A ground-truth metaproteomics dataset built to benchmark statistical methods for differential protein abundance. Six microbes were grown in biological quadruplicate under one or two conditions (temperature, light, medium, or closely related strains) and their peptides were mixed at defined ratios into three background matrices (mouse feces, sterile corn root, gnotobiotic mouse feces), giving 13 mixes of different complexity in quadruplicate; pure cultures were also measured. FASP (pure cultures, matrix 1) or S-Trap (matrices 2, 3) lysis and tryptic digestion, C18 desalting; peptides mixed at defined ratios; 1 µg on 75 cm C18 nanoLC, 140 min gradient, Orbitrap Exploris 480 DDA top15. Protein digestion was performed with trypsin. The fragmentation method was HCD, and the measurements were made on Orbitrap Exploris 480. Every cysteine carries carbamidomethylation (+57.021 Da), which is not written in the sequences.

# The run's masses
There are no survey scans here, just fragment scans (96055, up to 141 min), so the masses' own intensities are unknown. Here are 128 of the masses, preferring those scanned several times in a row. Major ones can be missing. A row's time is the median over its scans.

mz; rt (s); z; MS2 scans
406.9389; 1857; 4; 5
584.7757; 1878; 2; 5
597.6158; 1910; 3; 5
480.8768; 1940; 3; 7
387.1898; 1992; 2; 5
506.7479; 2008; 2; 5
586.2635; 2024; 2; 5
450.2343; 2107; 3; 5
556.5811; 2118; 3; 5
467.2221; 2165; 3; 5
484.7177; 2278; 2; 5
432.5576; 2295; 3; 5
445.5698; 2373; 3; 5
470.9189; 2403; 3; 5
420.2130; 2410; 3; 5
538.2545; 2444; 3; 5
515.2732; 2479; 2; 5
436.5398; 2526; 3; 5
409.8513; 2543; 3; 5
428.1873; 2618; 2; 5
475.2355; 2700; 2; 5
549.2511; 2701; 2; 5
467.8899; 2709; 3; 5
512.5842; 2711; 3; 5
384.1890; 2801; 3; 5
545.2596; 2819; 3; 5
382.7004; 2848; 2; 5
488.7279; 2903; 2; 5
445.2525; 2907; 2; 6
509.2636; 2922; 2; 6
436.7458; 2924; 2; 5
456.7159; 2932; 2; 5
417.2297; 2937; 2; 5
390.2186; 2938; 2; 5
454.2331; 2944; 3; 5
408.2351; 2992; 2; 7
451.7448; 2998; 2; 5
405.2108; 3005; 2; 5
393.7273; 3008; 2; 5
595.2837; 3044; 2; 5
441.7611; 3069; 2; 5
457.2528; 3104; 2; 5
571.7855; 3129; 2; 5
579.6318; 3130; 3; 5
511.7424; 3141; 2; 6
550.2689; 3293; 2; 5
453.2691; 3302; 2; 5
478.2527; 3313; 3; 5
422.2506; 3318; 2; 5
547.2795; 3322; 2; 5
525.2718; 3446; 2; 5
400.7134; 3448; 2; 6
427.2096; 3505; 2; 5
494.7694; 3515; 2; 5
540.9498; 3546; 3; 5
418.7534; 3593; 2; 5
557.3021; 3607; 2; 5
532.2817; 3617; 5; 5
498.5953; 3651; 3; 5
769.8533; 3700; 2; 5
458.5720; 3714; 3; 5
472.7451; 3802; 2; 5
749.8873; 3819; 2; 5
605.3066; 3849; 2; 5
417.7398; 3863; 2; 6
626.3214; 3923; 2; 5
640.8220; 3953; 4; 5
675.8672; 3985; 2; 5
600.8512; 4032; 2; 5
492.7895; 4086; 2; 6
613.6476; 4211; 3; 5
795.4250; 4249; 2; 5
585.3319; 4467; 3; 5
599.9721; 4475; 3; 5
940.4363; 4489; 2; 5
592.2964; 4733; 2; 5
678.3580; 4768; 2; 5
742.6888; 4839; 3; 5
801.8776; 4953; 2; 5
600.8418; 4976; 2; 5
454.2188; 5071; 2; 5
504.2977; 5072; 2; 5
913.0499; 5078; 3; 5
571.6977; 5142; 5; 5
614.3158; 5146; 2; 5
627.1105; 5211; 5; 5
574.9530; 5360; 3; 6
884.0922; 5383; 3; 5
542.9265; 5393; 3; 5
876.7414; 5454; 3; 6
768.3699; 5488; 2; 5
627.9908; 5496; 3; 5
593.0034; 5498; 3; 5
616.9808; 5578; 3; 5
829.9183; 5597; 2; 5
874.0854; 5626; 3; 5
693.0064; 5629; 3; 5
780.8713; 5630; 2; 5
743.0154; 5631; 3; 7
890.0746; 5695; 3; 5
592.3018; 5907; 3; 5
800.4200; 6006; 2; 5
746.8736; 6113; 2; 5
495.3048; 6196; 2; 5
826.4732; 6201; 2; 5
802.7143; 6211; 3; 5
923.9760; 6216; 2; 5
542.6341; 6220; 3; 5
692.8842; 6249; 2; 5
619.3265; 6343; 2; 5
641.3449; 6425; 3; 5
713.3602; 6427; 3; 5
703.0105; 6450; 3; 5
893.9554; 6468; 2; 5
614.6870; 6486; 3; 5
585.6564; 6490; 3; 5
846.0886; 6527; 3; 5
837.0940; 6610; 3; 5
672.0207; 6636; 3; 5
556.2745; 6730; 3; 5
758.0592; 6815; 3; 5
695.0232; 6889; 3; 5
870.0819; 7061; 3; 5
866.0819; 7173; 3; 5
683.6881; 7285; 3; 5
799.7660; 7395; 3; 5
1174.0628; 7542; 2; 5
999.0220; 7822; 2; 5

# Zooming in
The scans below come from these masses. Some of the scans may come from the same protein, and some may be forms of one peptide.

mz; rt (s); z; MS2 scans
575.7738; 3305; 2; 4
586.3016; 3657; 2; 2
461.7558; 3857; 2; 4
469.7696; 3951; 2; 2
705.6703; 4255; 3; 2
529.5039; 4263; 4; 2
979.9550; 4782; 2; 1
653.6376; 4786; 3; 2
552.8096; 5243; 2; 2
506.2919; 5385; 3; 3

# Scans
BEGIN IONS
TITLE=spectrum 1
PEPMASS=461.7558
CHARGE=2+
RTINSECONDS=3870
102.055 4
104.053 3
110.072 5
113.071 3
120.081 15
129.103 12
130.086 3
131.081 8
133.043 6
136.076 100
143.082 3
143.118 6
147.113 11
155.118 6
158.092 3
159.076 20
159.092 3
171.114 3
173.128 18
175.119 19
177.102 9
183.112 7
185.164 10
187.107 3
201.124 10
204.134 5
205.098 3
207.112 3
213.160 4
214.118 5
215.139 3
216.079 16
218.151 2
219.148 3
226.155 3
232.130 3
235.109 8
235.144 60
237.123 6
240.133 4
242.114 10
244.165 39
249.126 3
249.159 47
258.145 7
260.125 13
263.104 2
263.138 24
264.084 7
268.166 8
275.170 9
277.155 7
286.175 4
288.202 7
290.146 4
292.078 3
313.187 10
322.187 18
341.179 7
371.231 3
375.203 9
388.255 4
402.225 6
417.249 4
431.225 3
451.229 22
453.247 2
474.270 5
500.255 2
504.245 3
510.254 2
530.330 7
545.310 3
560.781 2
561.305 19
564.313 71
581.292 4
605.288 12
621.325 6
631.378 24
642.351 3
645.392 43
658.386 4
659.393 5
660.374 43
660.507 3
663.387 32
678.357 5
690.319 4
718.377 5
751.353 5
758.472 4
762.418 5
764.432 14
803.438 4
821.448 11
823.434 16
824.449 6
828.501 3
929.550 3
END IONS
Peak annotations:
564.313  y4
663.387  y5
451.229  y3
159.076  b2
175.119  y1
322.187  y2
120.081  immonium F
764.432  y6
260.125  b3
821.448  y7
242.114  b3-H2O
131.081  a2
258.145  int GTV
341.179  b4-H2O
402.225  y7-H2O(2+)
803.438  y7-H2O
240.133  int GTV-H2O
102.055  immonium E
371.231  int GTVI
158.092  y1-NH3
232.130  a3
453.247  p-NH3(2+)
ID: TGTVIEFR
Confidence: almost certain
Probable co-eluting peptide: YISGIIAGK [z=2] - y1 147.113, y2 204.134, y3 275.170, b2 277.155, y4 388.255, y7 645.392, y8 758.472

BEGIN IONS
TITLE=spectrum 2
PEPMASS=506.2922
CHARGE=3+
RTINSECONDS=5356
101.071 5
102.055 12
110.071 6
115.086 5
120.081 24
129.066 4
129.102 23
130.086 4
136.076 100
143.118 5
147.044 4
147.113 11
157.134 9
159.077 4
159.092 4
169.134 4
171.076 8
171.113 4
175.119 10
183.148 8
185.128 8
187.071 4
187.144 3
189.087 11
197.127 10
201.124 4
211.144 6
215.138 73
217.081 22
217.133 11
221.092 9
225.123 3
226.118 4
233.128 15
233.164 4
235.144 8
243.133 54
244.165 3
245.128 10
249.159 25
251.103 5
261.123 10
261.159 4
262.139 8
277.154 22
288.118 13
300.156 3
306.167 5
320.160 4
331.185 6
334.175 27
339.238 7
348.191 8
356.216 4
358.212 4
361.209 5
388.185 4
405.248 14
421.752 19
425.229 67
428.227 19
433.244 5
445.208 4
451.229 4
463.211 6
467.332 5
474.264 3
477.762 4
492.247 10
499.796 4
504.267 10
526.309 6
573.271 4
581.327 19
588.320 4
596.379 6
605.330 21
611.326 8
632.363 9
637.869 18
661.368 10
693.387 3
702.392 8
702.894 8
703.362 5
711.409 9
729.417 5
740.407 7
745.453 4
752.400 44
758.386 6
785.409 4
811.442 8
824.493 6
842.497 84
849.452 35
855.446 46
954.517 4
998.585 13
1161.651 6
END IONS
Peak annotations:
136.076  immonium Y
842.497  y7
215.138  a2
243.133  b2
334.175  int LYG
421.752  y7(2+)
581.327  y10(2+)
637.869  y11(2+)
998.585  y9
102.055  immonium E
504.267  y4
632.363  y5
702.894  y12(2+) M+1
702.392  y12(2+)
339.238  int PLK
1161.651  y10
824.493  y7-H2O
596.379  int PLKKE
467.332  int PLKK
433.244  int LYGV
320.160  int YGV
499.796  y9(2+)
356.216  b3
745.453  y6
225.123  b2-H2O
693.387  b12(2+)
ID: LELYGVPLKKEDL
Confidence: almost certain
Probable co-eluting peptide: YPFLMVDK [z=2] - y1 147.113, b2 261.123, y2 262.139, y3 361.209, y4 492.247, y5 605.330, y6 752.400, y7 849.452

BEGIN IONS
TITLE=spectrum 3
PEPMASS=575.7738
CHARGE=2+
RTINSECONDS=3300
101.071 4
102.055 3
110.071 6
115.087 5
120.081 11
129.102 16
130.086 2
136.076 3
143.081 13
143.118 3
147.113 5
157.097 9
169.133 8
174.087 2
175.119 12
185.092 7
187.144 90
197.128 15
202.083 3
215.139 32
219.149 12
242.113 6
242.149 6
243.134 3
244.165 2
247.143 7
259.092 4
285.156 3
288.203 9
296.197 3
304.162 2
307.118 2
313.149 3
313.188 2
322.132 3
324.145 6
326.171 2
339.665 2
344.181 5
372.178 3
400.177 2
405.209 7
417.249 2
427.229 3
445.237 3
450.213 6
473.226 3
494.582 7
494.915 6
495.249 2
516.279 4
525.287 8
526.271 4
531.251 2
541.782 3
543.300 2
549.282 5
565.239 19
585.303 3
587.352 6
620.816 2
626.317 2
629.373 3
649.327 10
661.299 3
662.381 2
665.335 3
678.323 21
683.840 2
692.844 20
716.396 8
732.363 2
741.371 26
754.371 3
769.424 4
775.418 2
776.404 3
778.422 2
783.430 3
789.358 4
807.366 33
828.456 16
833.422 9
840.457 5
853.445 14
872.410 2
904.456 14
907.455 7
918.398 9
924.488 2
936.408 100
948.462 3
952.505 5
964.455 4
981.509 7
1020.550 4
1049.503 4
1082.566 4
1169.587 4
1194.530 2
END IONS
Peak annotations:
936.408  y7
187.144  a2
807.366  y6
215.139  b2
678.323  y5
565.239  y4
197.128  b2-H2O
175.119  y1
918.398  y7-H2O
405.209  y3
344.181  b3
259.092  int EE
789.358  y6-H2O
473.226  b4
102.055  immonium E
243.134  int LE
661.299  y5-NH3
372.178  int LEE
304.162  y2
326.171  b3-H2O
339.665  y5(2+)
ID: TLEELCTER
Confidence: almost certain
Probable co-eluting peptide: AAVPSGASTGAHEAVELR [z=3] - b2 143.081, b3 242.149, y2 288.203, y5 587.352, y6 716.396, y8 924.488, y9 981.509, y10 1082.566, y11 1169.587

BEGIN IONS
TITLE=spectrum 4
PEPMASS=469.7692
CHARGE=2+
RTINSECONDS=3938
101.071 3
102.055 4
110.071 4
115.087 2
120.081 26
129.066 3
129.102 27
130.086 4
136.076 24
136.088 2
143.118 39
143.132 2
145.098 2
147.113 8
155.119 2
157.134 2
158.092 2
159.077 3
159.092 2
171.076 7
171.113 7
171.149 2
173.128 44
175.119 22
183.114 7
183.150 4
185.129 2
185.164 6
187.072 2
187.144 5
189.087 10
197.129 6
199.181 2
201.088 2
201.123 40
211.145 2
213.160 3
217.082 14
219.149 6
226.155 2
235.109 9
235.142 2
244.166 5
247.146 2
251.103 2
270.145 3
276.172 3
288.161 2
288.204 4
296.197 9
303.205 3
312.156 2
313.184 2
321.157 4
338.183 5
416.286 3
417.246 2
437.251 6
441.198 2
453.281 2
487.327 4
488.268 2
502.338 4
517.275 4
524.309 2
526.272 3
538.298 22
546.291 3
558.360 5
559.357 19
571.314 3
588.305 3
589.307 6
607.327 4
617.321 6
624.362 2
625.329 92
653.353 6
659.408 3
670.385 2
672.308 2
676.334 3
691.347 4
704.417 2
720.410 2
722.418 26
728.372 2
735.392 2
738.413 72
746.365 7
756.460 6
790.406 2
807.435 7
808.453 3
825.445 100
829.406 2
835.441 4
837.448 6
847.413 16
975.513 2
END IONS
Peak annotations:
825.445  y7
625.329  y5
738.413  y6
173.128  a2
201.123  b2
136.076  immonium Y
175.119  y1
538.298  y4
189.087  int ST
296.197  b3-H2O
171.076  int ST-H2O
807.435  y7-H2O
183.114  b2-H2O
437.251  y3
338.183  y2
321.157  y2-NH3
720.410  y6-H2O
158.092  y1-NH3
ID: ISISTVYR
Confidence: almost certain
Probable co-eluting peptide: GIDFKTEAEIER [z=3] - b2 171.113, y3 417.246, y4 546.291, y5 617.321, y6 746.365, y7 847.413, y8 975.513

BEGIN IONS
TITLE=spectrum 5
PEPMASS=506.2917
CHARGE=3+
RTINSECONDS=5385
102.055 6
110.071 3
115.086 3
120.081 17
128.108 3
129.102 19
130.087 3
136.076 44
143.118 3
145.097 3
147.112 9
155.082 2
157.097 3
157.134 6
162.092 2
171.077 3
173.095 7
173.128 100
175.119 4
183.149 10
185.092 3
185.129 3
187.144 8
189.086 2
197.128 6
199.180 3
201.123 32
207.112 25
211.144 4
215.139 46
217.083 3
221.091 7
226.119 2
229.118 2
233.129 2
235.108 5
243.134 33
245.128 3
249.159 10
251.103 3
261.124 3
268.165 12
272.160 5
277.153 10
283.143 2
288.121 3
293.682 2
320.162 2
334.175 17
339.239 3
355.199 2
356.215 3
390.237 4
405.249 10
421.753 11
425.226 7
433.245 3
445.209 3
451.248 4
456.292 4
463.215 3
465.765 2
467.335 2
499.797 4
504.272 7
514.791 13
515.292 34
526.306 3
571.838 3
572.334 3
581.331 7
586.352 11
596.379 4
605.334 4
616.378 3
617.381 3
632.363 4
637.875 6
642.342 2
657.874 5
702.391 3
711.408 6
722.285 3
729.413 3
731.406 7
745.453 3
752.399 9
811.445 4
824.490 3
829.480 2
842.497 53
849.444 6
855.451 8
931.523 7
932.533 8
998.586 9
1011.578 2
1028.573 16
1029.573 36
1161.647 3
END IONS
Same precursor as scan 2 and at about the same time. The peaks in common include that scan's y7, y7(2+), y9, y9(2+), y10, y10(2+), y11(2+) and y12(2+).
Peak annotations:
842.497  y7
215.139  a2
136.076  immonium Y
243.134  b2
334.175  int LYG
421.753  y7(2+)
998.586  y9
581.331  y10(2+)
504.272  y4
711.408  int PLKKED
637.875  y11(2+)
102.055  immonium E
632.363  y5
499.797  y9(2+)
596.379  int PLKKE
339.239  int PLK
745.453  y6
572.334  y10-H2O(2+)
356.215  b3
433.245  int LYGV
463.215  int ELYG
702.391  y12(2+)
1161.647  y10
824.490  y7-H2O
467.335  int PLKK
320.162  int YGV
229.118  y2-H2O
ID: LELYGVPLKKEDL
Confidence: almost certain
Probable co-eluting peptide: SLATLPSLDELRAK [z=3] - y1 147.112, b2 201.123, b3 272.160, y5 616.378, y6 731.406, y8 931.523, y9 1028.573

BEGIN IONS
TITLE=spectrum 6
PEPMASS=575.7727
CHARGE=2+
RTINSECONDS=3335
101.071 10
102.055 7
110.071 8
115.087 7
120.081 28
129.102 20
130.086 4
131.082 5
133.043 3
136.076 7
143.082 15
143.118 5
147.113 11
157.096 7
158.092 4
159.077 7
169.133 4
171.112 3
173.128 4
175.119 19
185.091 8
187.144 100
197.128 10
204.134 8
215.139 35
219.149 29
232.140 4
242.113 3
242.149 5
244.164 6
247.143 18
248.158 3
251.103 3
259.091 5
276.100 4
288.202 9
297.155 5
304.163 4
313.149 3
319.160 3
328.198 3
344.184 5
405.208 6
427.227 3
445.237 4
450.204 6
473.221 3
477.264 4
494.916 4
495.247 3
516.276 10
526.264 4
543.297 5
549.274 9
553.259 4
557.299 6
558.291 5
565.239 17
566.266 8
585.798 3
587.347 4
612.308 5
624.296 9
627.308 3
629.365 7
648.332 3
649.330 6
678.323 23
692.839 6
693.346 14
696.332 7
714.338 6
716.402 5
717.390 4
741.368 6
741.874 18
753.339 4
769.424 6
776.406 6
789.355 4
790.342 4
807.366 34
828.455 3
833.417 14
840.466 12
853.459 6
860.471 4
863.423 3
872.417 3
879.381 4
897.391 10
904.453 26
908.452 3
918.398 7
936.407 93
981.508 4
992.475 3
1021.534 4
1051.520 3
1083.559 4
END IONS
Same precursor as scan 3. Shared peaks include that scan's b4, y1, y2, y3, y4, y5, y6 and y7.
Peak annotations:
187.144  a2
936.407  y7
215.139  b2
807.366  y6
678.323  y5
175.119  y1
565.239  y4
197.128  b2-H2O
918.398  y7-H2O
102.055  immonium E
405.208  y3
344.184  b3
304.163  y2
789.355  y6-H2O
158.092  y1-NH3
790.342  y6-NH3
473.221  b4
133.043  immonium C(cam)
ID: TLEELCTER
Confidence: almost certain
Probable co-eluting peptide: VFAGM[Oxidation]IASNPK [z=2] - y1 147.113, y2 244.164, b2 247.143, y4 445.237, y5 516.276, y6 629.365, y8 833.417, y9 904.453, y10 1051.520

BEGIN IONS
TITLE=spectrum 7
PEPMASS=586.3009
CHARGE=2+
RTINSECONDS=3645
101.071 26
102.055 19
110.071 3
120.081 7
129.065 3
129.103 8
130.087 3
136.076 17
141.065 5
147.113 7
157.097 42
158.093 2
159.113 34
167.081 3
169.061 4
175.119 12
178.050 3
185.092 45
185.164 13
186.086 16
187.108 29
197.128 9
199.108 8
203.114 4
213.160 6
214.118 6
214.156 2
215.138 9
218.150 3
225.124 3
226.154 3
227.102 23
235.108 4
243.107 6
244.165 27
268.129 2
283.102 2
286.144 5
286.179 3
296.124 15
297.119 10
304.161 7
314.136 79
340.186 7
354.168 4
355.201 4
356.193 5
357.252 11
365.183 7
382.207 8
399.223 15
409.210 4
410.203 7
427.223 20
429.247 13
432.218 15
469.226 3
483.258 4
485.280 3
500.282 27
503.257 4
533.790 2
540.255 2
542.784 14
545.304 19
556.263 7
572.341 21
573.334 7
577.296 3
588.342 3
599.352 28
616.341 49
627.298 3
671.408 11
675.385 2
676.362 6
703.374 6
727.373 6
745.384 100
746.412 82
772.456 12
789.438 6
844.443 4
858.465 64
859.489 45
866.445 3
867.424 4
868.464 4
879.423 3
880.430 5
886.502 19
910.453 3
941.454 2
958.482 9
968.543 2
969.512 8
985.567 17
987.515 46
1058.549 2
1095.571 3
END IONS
Peak annotations:
745.384  y6
314.136  b3
858.465  y7
616.341  y5
987.515  y8
185.092  b2
157.097  a2
101.071  immonium Q
227.102  int PE
427.223  b4
545.304  y4
102.055  immonium E
296.124  b3-H2O
399.223  a4
432.218  y3
542.784  y9(2+)
175.119  y1
199.108  int PE-CO
304.161  y2
556.263  b5
340.186  int PEI
727.373  y6-H2O
286.144  a3
409.210  b4-H2O
469.226  int PEIE
627.298  b6
167.081  b2-H2O
577.296  p-H2O(2+)
158.093  y1-NH3
ID: SPEIEALQER
Confidence: almost certain
Probable co-eluting peptide: SVVNTVGGTPLK [z=2] - y1 147.113, b2 187.108, y3 357.252, y6 572.341, y7 671.408, y8 772.456, y9 886.502, y10 985.567

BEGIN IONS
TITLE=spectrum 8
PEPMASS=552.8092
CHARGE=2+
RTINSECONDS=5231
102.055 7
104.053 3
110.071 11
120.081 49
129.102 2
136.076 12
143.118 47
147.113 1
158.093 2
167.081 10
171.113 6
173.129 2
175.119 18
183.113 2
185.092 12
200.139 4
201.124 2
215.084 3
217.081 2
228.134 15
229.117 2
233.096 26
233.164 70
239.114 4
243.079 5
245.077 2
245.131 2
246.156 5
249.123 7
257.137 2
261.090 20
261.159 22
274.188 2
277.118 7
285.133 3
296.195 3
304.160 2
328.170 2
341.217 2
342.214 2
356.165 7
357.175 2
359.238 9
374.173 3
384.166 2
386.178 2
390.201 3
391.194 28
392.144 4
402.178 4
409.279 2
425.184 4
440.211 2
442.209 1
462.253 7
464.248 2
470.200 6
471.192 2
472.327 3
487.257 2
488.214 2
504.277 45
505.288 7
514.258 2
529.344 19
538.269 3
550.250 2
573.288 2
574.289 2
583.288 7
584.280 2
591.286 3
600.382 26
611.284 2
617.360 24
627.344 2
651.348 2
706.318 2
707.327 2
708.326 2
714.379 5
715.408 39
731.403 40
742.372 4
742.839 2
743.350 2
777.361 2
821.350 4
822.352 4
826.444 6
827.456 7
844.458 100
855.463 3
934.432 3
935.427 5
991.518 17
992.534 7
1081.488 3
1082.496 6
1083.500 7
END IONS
Peak annotations:
844.458  y8
233.164  a2
120.081  immonium F
143.118  int GI-CO
715.408  y7
600.382  y6
261.159  b2
529.344  y5
175.119  y1
991.518  y9
359.238  y3
277.118  int FE
249.123  int FE-CO
102.055  immonium E
171.113  int GI
826.444  y8-H2O
246.156  y2
392.144  int FED
472.327  y4
390.201  b3
357.175  int DAGI
217.081  int ED-CO
158.093  y1-NH3
342.214  y3-NH3
245.077  int ED
487.257  y9-H2O(2+)
ID: LFEDAGIIAR
Confidence: almost certain
Probable co-eluting peptide: EMLNILSER [z=2] - b2 261.090, y2 304.160, b3 374.173, y3 391.194, b4 488.214, y4 504.277, y5 617.360, y6 731.403

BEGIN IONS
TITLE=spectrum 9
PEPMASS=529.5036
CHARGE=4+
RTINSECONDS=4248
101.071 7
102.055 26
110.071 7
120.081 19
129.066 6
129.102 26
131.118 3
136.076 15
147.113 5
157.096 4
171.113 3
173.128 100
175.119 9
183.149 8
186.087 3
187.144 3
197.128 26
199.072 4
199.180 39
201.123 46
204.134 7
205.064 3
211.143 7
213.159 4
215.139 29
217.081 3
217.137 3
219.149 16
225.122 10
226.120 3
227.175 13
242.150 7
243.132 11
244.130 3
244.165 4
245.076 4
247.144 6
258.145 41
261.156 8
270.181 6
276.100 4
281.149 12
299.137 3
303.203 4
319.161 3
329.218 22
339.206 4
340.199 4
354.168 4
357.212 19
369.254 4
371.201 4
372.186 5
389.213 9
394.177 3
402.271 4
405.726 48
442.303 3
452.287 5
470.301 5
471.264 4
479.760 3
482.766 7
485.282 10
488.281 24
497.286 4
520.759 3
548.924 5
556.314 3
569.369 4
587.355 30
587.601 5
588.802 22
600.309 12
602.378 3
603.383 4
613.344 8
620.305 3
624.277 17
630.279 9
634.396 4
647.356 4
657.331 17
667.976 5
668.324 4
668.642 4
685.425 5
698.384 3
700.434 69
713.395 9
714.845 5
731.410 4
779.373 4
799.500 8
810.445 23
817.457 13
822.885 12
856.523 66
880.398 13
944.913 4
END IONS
Peak annotations:
199.180  a2
102.055  immonium E
588.802  y9(2+)
657.331  y10(2+)
136.076  immonium Y
227.175  b2
880.398  y14(2+)
822.885  y13(2+)
175.119  y1
630.279  y15(3+)
482.766  y7(2+)
110.071  immonium H
714.845  y11(2+)
548.924  y13(3+)
667.976  y16(3+)
944.913  y15(2+)
779.373  y12(2+)
ID: ILEDSEDHPDVEELYRR
Confidence: almost certain
Probable co-eluting peptide: SLGVLVVQNK [z=2] - y1 147.113, b2 201.123, b3 258.145, y2 261.156, b4 357.212, y3 389.213, y4 488.281, b6 569.369, y6 700.434, y7 799.500, y8 856.523

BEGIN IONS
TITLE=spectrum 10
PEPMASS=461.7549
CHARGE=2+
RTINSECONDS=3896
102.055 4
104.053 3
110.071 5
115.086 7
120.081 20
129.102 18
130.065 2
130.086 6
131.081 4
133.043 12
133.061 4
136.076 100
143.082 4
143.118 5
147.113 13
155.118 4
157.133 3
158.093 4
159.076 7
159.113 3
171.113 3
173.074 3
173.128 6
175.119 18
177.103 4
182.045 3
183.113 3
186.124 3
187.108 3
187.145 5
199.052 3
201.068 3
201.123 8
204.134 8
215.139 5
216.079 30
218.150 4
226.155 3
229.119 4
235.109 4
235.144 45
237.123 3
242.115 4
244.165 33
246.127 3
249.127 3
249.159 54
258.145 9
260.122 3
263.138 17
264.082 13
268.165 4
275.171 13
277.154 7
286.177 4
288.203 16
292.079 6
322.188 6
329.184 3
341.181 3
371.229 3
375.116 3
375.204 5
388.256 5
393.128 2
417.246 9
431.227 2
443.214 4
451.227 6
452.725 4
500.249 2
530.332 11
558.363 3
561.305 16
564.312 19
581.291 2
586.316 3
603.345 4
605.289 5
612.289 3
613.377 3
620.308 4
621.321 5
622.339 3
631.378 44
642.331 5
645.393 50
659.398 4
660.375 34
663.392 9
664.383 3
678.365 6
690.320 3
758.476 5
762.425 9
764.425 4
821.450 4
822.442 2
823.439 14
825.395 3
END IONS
Same precursor as scan 1 and at about the same time. Shared peaks include that scan's b3, y1, y2, y3, y4, y5, y6 and y7.
Peak annotations:
120.081  immonium F
564.312  y4
175.119  y1
663.392  y5
159.076  b2
451.227  y3
322.188  y2
764.425  y6
131.081  a2
158.093  y1-NH3
821.450  y7
102.055  immonium E
242.115  b3-H2O
341.181  b4-H2O
260.122  b3
ID: TGTVIEFR
Confidence: highly likely
Lower-ranked matches: VYVSVMPK - less likely
The fragments do not clearly separate these candidates.
Probable co-eluting peptide: YISGIIAGK [z=2] - y1 147.113, y2 204.134, y3 275.171, b2 277.154, y4 388.256, y6 558.363, y7 645.393, y8 758.476

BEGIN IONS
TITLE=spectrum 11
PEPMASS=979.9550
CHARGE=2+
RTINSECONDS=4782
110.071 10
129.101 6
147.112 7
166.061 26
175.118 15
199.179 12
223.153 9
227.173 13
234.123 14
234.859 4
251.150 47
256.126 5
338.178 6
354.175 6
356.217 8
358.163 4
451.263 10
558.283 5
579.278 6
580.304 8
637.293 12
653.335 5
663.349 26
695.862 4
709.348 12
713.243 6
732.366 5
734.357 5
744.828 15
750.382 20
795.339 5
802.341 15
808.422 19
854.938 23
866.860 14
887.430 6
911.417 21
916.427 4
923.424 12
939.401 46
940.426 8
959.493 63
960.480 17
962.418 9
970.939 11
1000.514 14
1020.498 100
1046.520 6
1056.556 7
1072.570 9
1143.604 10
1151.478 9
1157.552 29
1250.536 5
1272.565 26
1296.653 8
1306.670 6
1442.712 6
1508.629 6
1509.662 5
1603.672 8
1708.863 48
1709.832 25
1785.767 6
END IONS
Against scan 9, the neutral mass is about 156.09 Da lighter. The peaks in common include scan 9's b2 and y1. Shifted by that mass, divided by the ion's charge: scan 9's y10(2+) to 579.278 (y9(2+) here), y13(2+) to 744.828 (y12(2+) here), y15(2+) to 866.860 (y14(2+) here).
Peak annotations:
1020.498  y8
939.401  b8
1157.552  y9
1272.565  y10
808.422  y6
744.828  y12(2+)
175.118  y1
802.341  b7
866.860  y14(2+)
227.173  b2
709.348  y5
199.179  a2
923.424  y7
970.939  p-H2O(2+)
110.071  immonium H
451.263  y3
1151.478  b10
356.217  b3
1603.672  y13
580.304  y4
1508.629  b13
338.178  y2
579.278  y9(2+)
1250.536  b11
558.283  b5
ID: ILEDSEDHPDVEELYR
Confidence: almost certain

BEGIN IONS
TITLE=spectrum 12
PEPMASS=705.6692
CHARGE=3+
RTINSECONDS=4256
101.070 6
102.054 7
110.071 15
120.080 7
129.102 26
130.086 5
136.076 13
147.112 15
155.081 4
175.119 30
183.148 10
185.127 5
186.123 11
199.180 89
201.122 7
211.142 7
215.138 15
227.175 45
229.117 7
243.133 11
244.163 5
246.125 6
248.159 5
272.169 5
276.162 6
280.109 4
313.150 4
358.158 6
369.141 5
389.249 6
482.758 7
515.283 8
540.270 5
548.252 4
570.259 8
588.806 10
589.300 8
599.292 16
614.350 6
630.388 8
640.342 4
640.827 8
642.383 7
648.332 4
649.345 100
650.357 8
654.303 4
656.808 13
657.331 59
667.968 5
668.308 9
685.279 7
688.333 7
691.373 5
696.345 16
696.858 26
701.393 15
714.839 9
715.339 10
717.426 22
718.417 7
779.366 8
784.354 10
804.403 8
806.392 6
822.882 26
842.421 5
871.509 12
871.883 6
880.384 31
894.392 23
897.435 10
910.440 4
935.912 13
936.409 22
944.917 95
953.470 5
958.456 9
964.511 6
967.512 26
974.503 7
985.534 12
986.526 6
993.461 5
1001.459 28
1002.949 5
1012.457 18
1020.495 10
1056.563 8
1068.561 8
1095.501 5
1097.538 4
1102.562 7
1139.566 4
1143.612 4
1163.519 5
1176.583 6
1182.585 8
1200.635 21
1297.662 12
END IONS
Same neutral mass as scan 9, at another charge and at about the same time. Recurring here: scan 9's y7(2+), y9(2+), y10(2+), y11(2+), y12(2+), y13(2+), y14(2+) and y15(2+).
Peak annotations:
944.917  y15(2+)
199.180  a2
657.331  y10(2+)
227.175  b2
880.384  y14(2+)
175.119  y1
1001.459  y16(2+)
822.882  y13(2+)
936.409  y15-NH3(2+)
110.071  immonium H
935.912  y15-H2O(2+)
136.076  immonium Y
588.806  y9(2+)
715.339  y11(2+) M+1
714.839  y11(2+)
779.366  y12(2+)
482.758  y7(2+)
102.054  immonium E
964.511  y7
1176.583  y9
358.158  int LED
871.883  y14-NH3(2+)
540.270  y8(2+)
648.332  y10-H2O(2+)
ID: ILEDSEDHPDVEELYRR
Confidence: almost certain
Probable co-eluting peptide: LDGGTSYSGAIITR [z=2] - b2 229.117, y3 389.249, y6 630.388, y7 717.426, y9 967.512, y10 1068.561

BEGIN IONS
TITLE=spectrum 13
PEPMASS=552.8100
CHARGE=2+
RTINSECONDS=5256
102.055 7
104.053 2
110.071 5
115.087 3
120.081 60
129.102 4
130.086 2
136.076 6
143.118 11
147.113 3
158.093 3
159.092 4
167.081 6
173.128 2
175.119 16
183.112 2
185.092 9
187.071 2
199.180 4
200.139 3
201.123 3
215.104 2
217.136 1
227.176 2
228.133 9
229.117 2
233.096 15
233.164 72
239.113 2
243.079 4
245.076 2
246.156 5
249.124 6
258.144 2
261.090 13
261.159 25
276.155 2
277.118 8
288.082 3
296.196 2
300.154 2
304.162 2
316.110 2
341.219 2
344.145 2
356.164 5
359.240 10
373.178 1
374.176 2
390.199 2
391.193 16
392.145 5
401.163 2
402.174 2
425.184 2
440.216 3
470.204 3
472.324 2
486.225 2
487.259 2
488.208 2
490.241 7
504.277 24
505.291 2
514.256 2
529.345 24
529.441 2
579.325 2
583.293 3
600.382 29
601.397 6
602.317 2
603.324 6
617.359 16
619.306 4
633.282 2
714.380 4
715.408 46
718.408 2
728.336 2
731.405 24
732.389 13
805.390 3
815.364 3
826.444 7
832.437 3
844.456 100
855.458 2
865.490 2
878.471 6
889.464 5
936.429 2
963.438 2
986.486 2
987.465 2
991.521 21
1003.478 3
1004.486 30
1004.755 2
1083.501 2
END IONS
The same precursor as scan 8 and at about the same time. Recurring here: scan 8's y2, y3, y4, y5, y6, y7, y8 and y9.
Peak annotations:
844.456  y8
233.164  a2
120.081  immonium F
715.408  y7
600.382  y6
261.159  b2
529.345  y5
991.521  y9
175.119  y1
359.240  y3
277.118  int FE
102.055  immonium E
826.444  y8-H2O
249.124  int FE-CO
246.156  y2
392.145  int FED
199.180  int II-CO
158.093  y1-NH3
187.071  int DA
390.199  b3
472.324  y4
227.176  int II
245.076  int ED
633.282  b6
487.259  y9-H2O(2+)
ID: LFEDAGIIAR
Confidence: highly likely

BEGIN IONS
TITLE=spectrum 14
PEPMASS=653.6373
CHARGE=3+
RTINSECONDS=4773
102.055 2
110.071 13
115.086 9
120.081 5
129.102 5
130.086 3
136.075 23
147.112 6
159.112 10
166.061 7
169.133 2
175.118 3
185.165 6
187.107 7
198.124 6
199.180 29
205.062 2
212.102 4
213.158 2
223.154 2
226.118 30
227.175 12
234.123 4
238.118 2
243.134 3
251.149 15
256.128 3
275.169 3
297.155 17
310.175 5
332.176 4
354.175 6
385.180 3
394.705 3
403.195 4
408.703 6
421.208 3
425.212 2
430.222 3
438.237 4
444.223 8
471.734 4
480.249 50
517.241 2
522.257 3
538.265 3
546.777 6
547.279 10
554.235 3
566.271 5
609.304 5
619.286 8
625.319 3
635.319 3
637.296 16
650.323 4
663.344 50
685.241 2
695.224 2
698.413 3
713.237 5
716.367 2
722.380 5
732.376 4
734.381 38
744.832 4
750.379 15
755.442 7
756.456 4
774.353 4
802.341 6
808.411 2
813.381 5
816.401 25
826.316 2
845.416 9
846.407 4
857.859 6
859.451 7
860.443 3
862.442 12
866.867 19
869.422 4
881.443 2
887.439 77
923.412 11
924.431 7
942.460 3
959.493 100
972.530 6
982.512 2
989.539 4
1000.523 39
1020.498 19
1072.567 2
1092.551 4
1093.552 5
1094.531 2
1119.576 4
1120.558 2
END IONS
Same neutral mass as scan 11, at another charge and at about the same time. Shared peaks include scan 11's b2, b7, y1, y6, y8, y12(2+) and y14(2+).
Peak annotations:
199.180  a2
136.075  immonium Y
1020.498  y8
866.867  y14(2+)
110.071  immonium H
227.175  b2
923.412  y15(2+)
802.341  b7
857.859  y14-H2O(2+)
744.832  y12(2+)
774.353  a7
175.118  y1
102.055  immonium E
808.411  y6
ID: ILEDSEDHPDVEELYR
Confidence: highly likely
Probable co-eluting peptide: IHPGTFYALPQAPQQYK [z=3] - y1 147.112, b2 251.149, y2 310.175, y3 438.237, y5 663.344, y6 734.381, b7 816.401, y7 862.442, b8 887.439, y8 959.493, b9 1000.523

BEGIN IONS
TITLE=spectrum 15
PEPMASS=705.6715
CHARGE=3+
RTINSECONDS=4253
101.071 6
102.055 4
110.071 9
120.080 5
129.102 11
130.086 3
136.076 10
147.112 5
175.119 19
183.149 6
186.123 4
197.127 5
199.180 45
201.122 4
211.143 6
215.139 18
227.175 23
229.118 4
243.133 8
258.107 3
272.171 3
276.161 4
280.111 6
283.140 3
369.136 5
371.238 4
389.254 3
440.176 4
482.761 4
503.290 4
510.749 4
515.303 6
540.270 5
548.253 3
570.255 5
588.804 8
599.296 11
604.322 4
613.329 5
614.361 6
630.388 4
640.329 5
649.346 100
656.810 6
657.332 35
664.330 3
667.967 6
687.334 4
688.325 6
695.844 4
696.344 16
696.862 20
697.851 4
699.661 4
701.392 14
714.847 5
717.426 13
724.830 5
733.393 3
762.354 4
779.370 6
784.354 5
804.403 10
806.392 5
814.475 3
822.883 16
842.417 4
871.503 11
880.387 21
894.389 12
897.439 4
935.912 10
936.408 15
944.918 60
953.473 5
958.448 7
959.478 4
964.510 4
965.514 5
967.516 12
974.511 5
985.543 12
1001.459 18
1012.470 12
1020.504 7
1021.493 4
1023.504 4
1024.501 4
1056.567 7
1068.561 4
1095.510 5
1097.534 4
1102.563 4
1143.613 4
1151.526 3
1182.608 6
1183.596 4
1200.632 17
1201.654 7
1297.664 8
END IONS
The same precursor as scan 12 and at about the same time. Shared peaks include scan 12's y7(2+), y9(2+), y10(2+), y11(2+), y12(2+), y13(2+), y15(2+) and y16(2+).
Peak annotations:
944.918  y15(2+)
199.180  a2
657.332  y10(2+)
227.175  b2
175.119  y1
1001.459  y16(2+)
822.883  y13(2+)
936.408  y15-NH3(2+)
136.076  immonium Y
935.912  y15-H2O(2+)
110.071  immonium H
588.804  y9(2+)
779.370  y12(2+)
714.847  y11(2+)
965.514  y7 M+1
102.055  immonium E
964.510  y7
699.661  p-H2O(3+)
482.761  y7(2+)
ID: ILEDSEDHPDVEELYRR
Confidence: almost certain
Probable co-eluting peptide: LDGGTSYSGAIITR [z=2] - b2 229.118, y6 630.388, y7 717.426, y9 967.516, y10 1068.561, y12 1182.608

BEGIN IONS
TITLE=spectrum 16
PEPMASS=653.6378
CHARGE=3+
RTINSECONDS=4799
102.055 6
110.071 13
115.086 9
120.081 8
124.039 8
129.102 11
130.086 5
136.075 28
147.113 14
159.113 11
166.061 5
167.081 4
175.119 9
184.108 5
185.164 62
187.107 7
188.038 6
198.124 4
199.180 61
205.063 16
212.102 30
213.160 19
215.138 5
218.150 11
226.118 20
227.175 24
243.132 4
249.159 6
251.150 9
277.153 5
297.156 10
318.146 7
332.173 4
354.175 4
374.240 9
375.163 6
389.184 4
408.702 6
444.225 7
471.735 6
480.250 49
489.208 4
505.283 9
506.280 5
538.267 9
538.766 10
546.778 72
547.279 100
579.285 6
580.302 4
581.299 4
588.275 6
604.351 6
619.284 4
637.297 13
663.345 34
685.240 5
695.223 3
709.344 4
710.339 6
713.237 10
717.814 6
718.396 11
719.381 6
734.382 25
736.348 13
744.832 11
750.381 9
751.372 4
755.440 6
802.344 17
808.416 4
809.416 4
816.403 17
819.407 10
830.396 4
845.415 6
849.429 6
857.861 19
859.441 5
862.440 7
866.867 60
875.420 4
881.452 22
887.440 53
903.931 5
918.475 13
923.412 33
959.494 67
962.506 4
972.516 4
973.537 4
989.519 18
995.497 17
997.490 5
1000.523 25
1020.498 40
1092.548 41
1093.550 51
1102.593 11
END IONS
Same precursor as scan 14 and at about the same time. Recurring here: that scan's b2, b7, y1, y6, y8, y12(2+), y14(2+) and y15(2+).
Peak annotations:
199.180  a2
866.867  y14(2+)
1020.498  y8
923.412  y15(2+)
136.075  immonium Y
227.175  b2
857.861  y14-H2O(2+)
802.344  b7
110.071  immonium H
744.832  y12(2+)
175.119  y1
579.285  y9(2+)
102.055  immonium E
709.344  y5
580.302  y4
808.416  y6
ID: ILEDSEDHPDVEELYR
Confidence: almost certain
Probable co-eluting peptide: VIPNYNVMGVAK [z=2] - y1 147.113, b2 213.160, y2 218.150, y4 374.240, y5 505.283, y6 604.351, y8 881.452, y9 995.497, y10 1092.548

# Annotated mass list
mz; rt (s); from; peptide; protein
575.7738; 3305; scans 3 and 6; TLEELCTER; fur
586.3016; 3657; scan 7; SPEIEALQER; fur
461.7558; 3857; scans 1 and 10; TGTVIEFR; fur
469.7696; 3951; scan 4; ISISTVYR; fur
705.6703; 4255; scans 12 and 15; ILEDSEDHPDVEELYRR; fur
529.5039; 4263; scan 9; ILEDSEDHPDVEELYRR; fur
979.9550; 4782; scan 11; ILEDSEDHPDVEELYR; fur
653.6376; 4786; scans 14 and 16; ILEDSEDHPDVEELYR; fur
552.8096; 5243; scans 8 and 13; LFEDAGIIAR; fur
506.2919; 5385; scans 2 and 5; LELYGVPLKKEDL; fur

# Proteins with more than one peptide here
- Scans 1, 2, 3, 4, 5, 6, 7, 8, 9, 10, 11, 12, 13, 14, 15 and 16: 8 peptides of Ferric uptake regulation protein (fur, O07315, Rhizobium leguminosarum). These scans cover residues 7-15, 29-45, 53-60, 64-73, 99-116 and 130-142 of its 142 residues.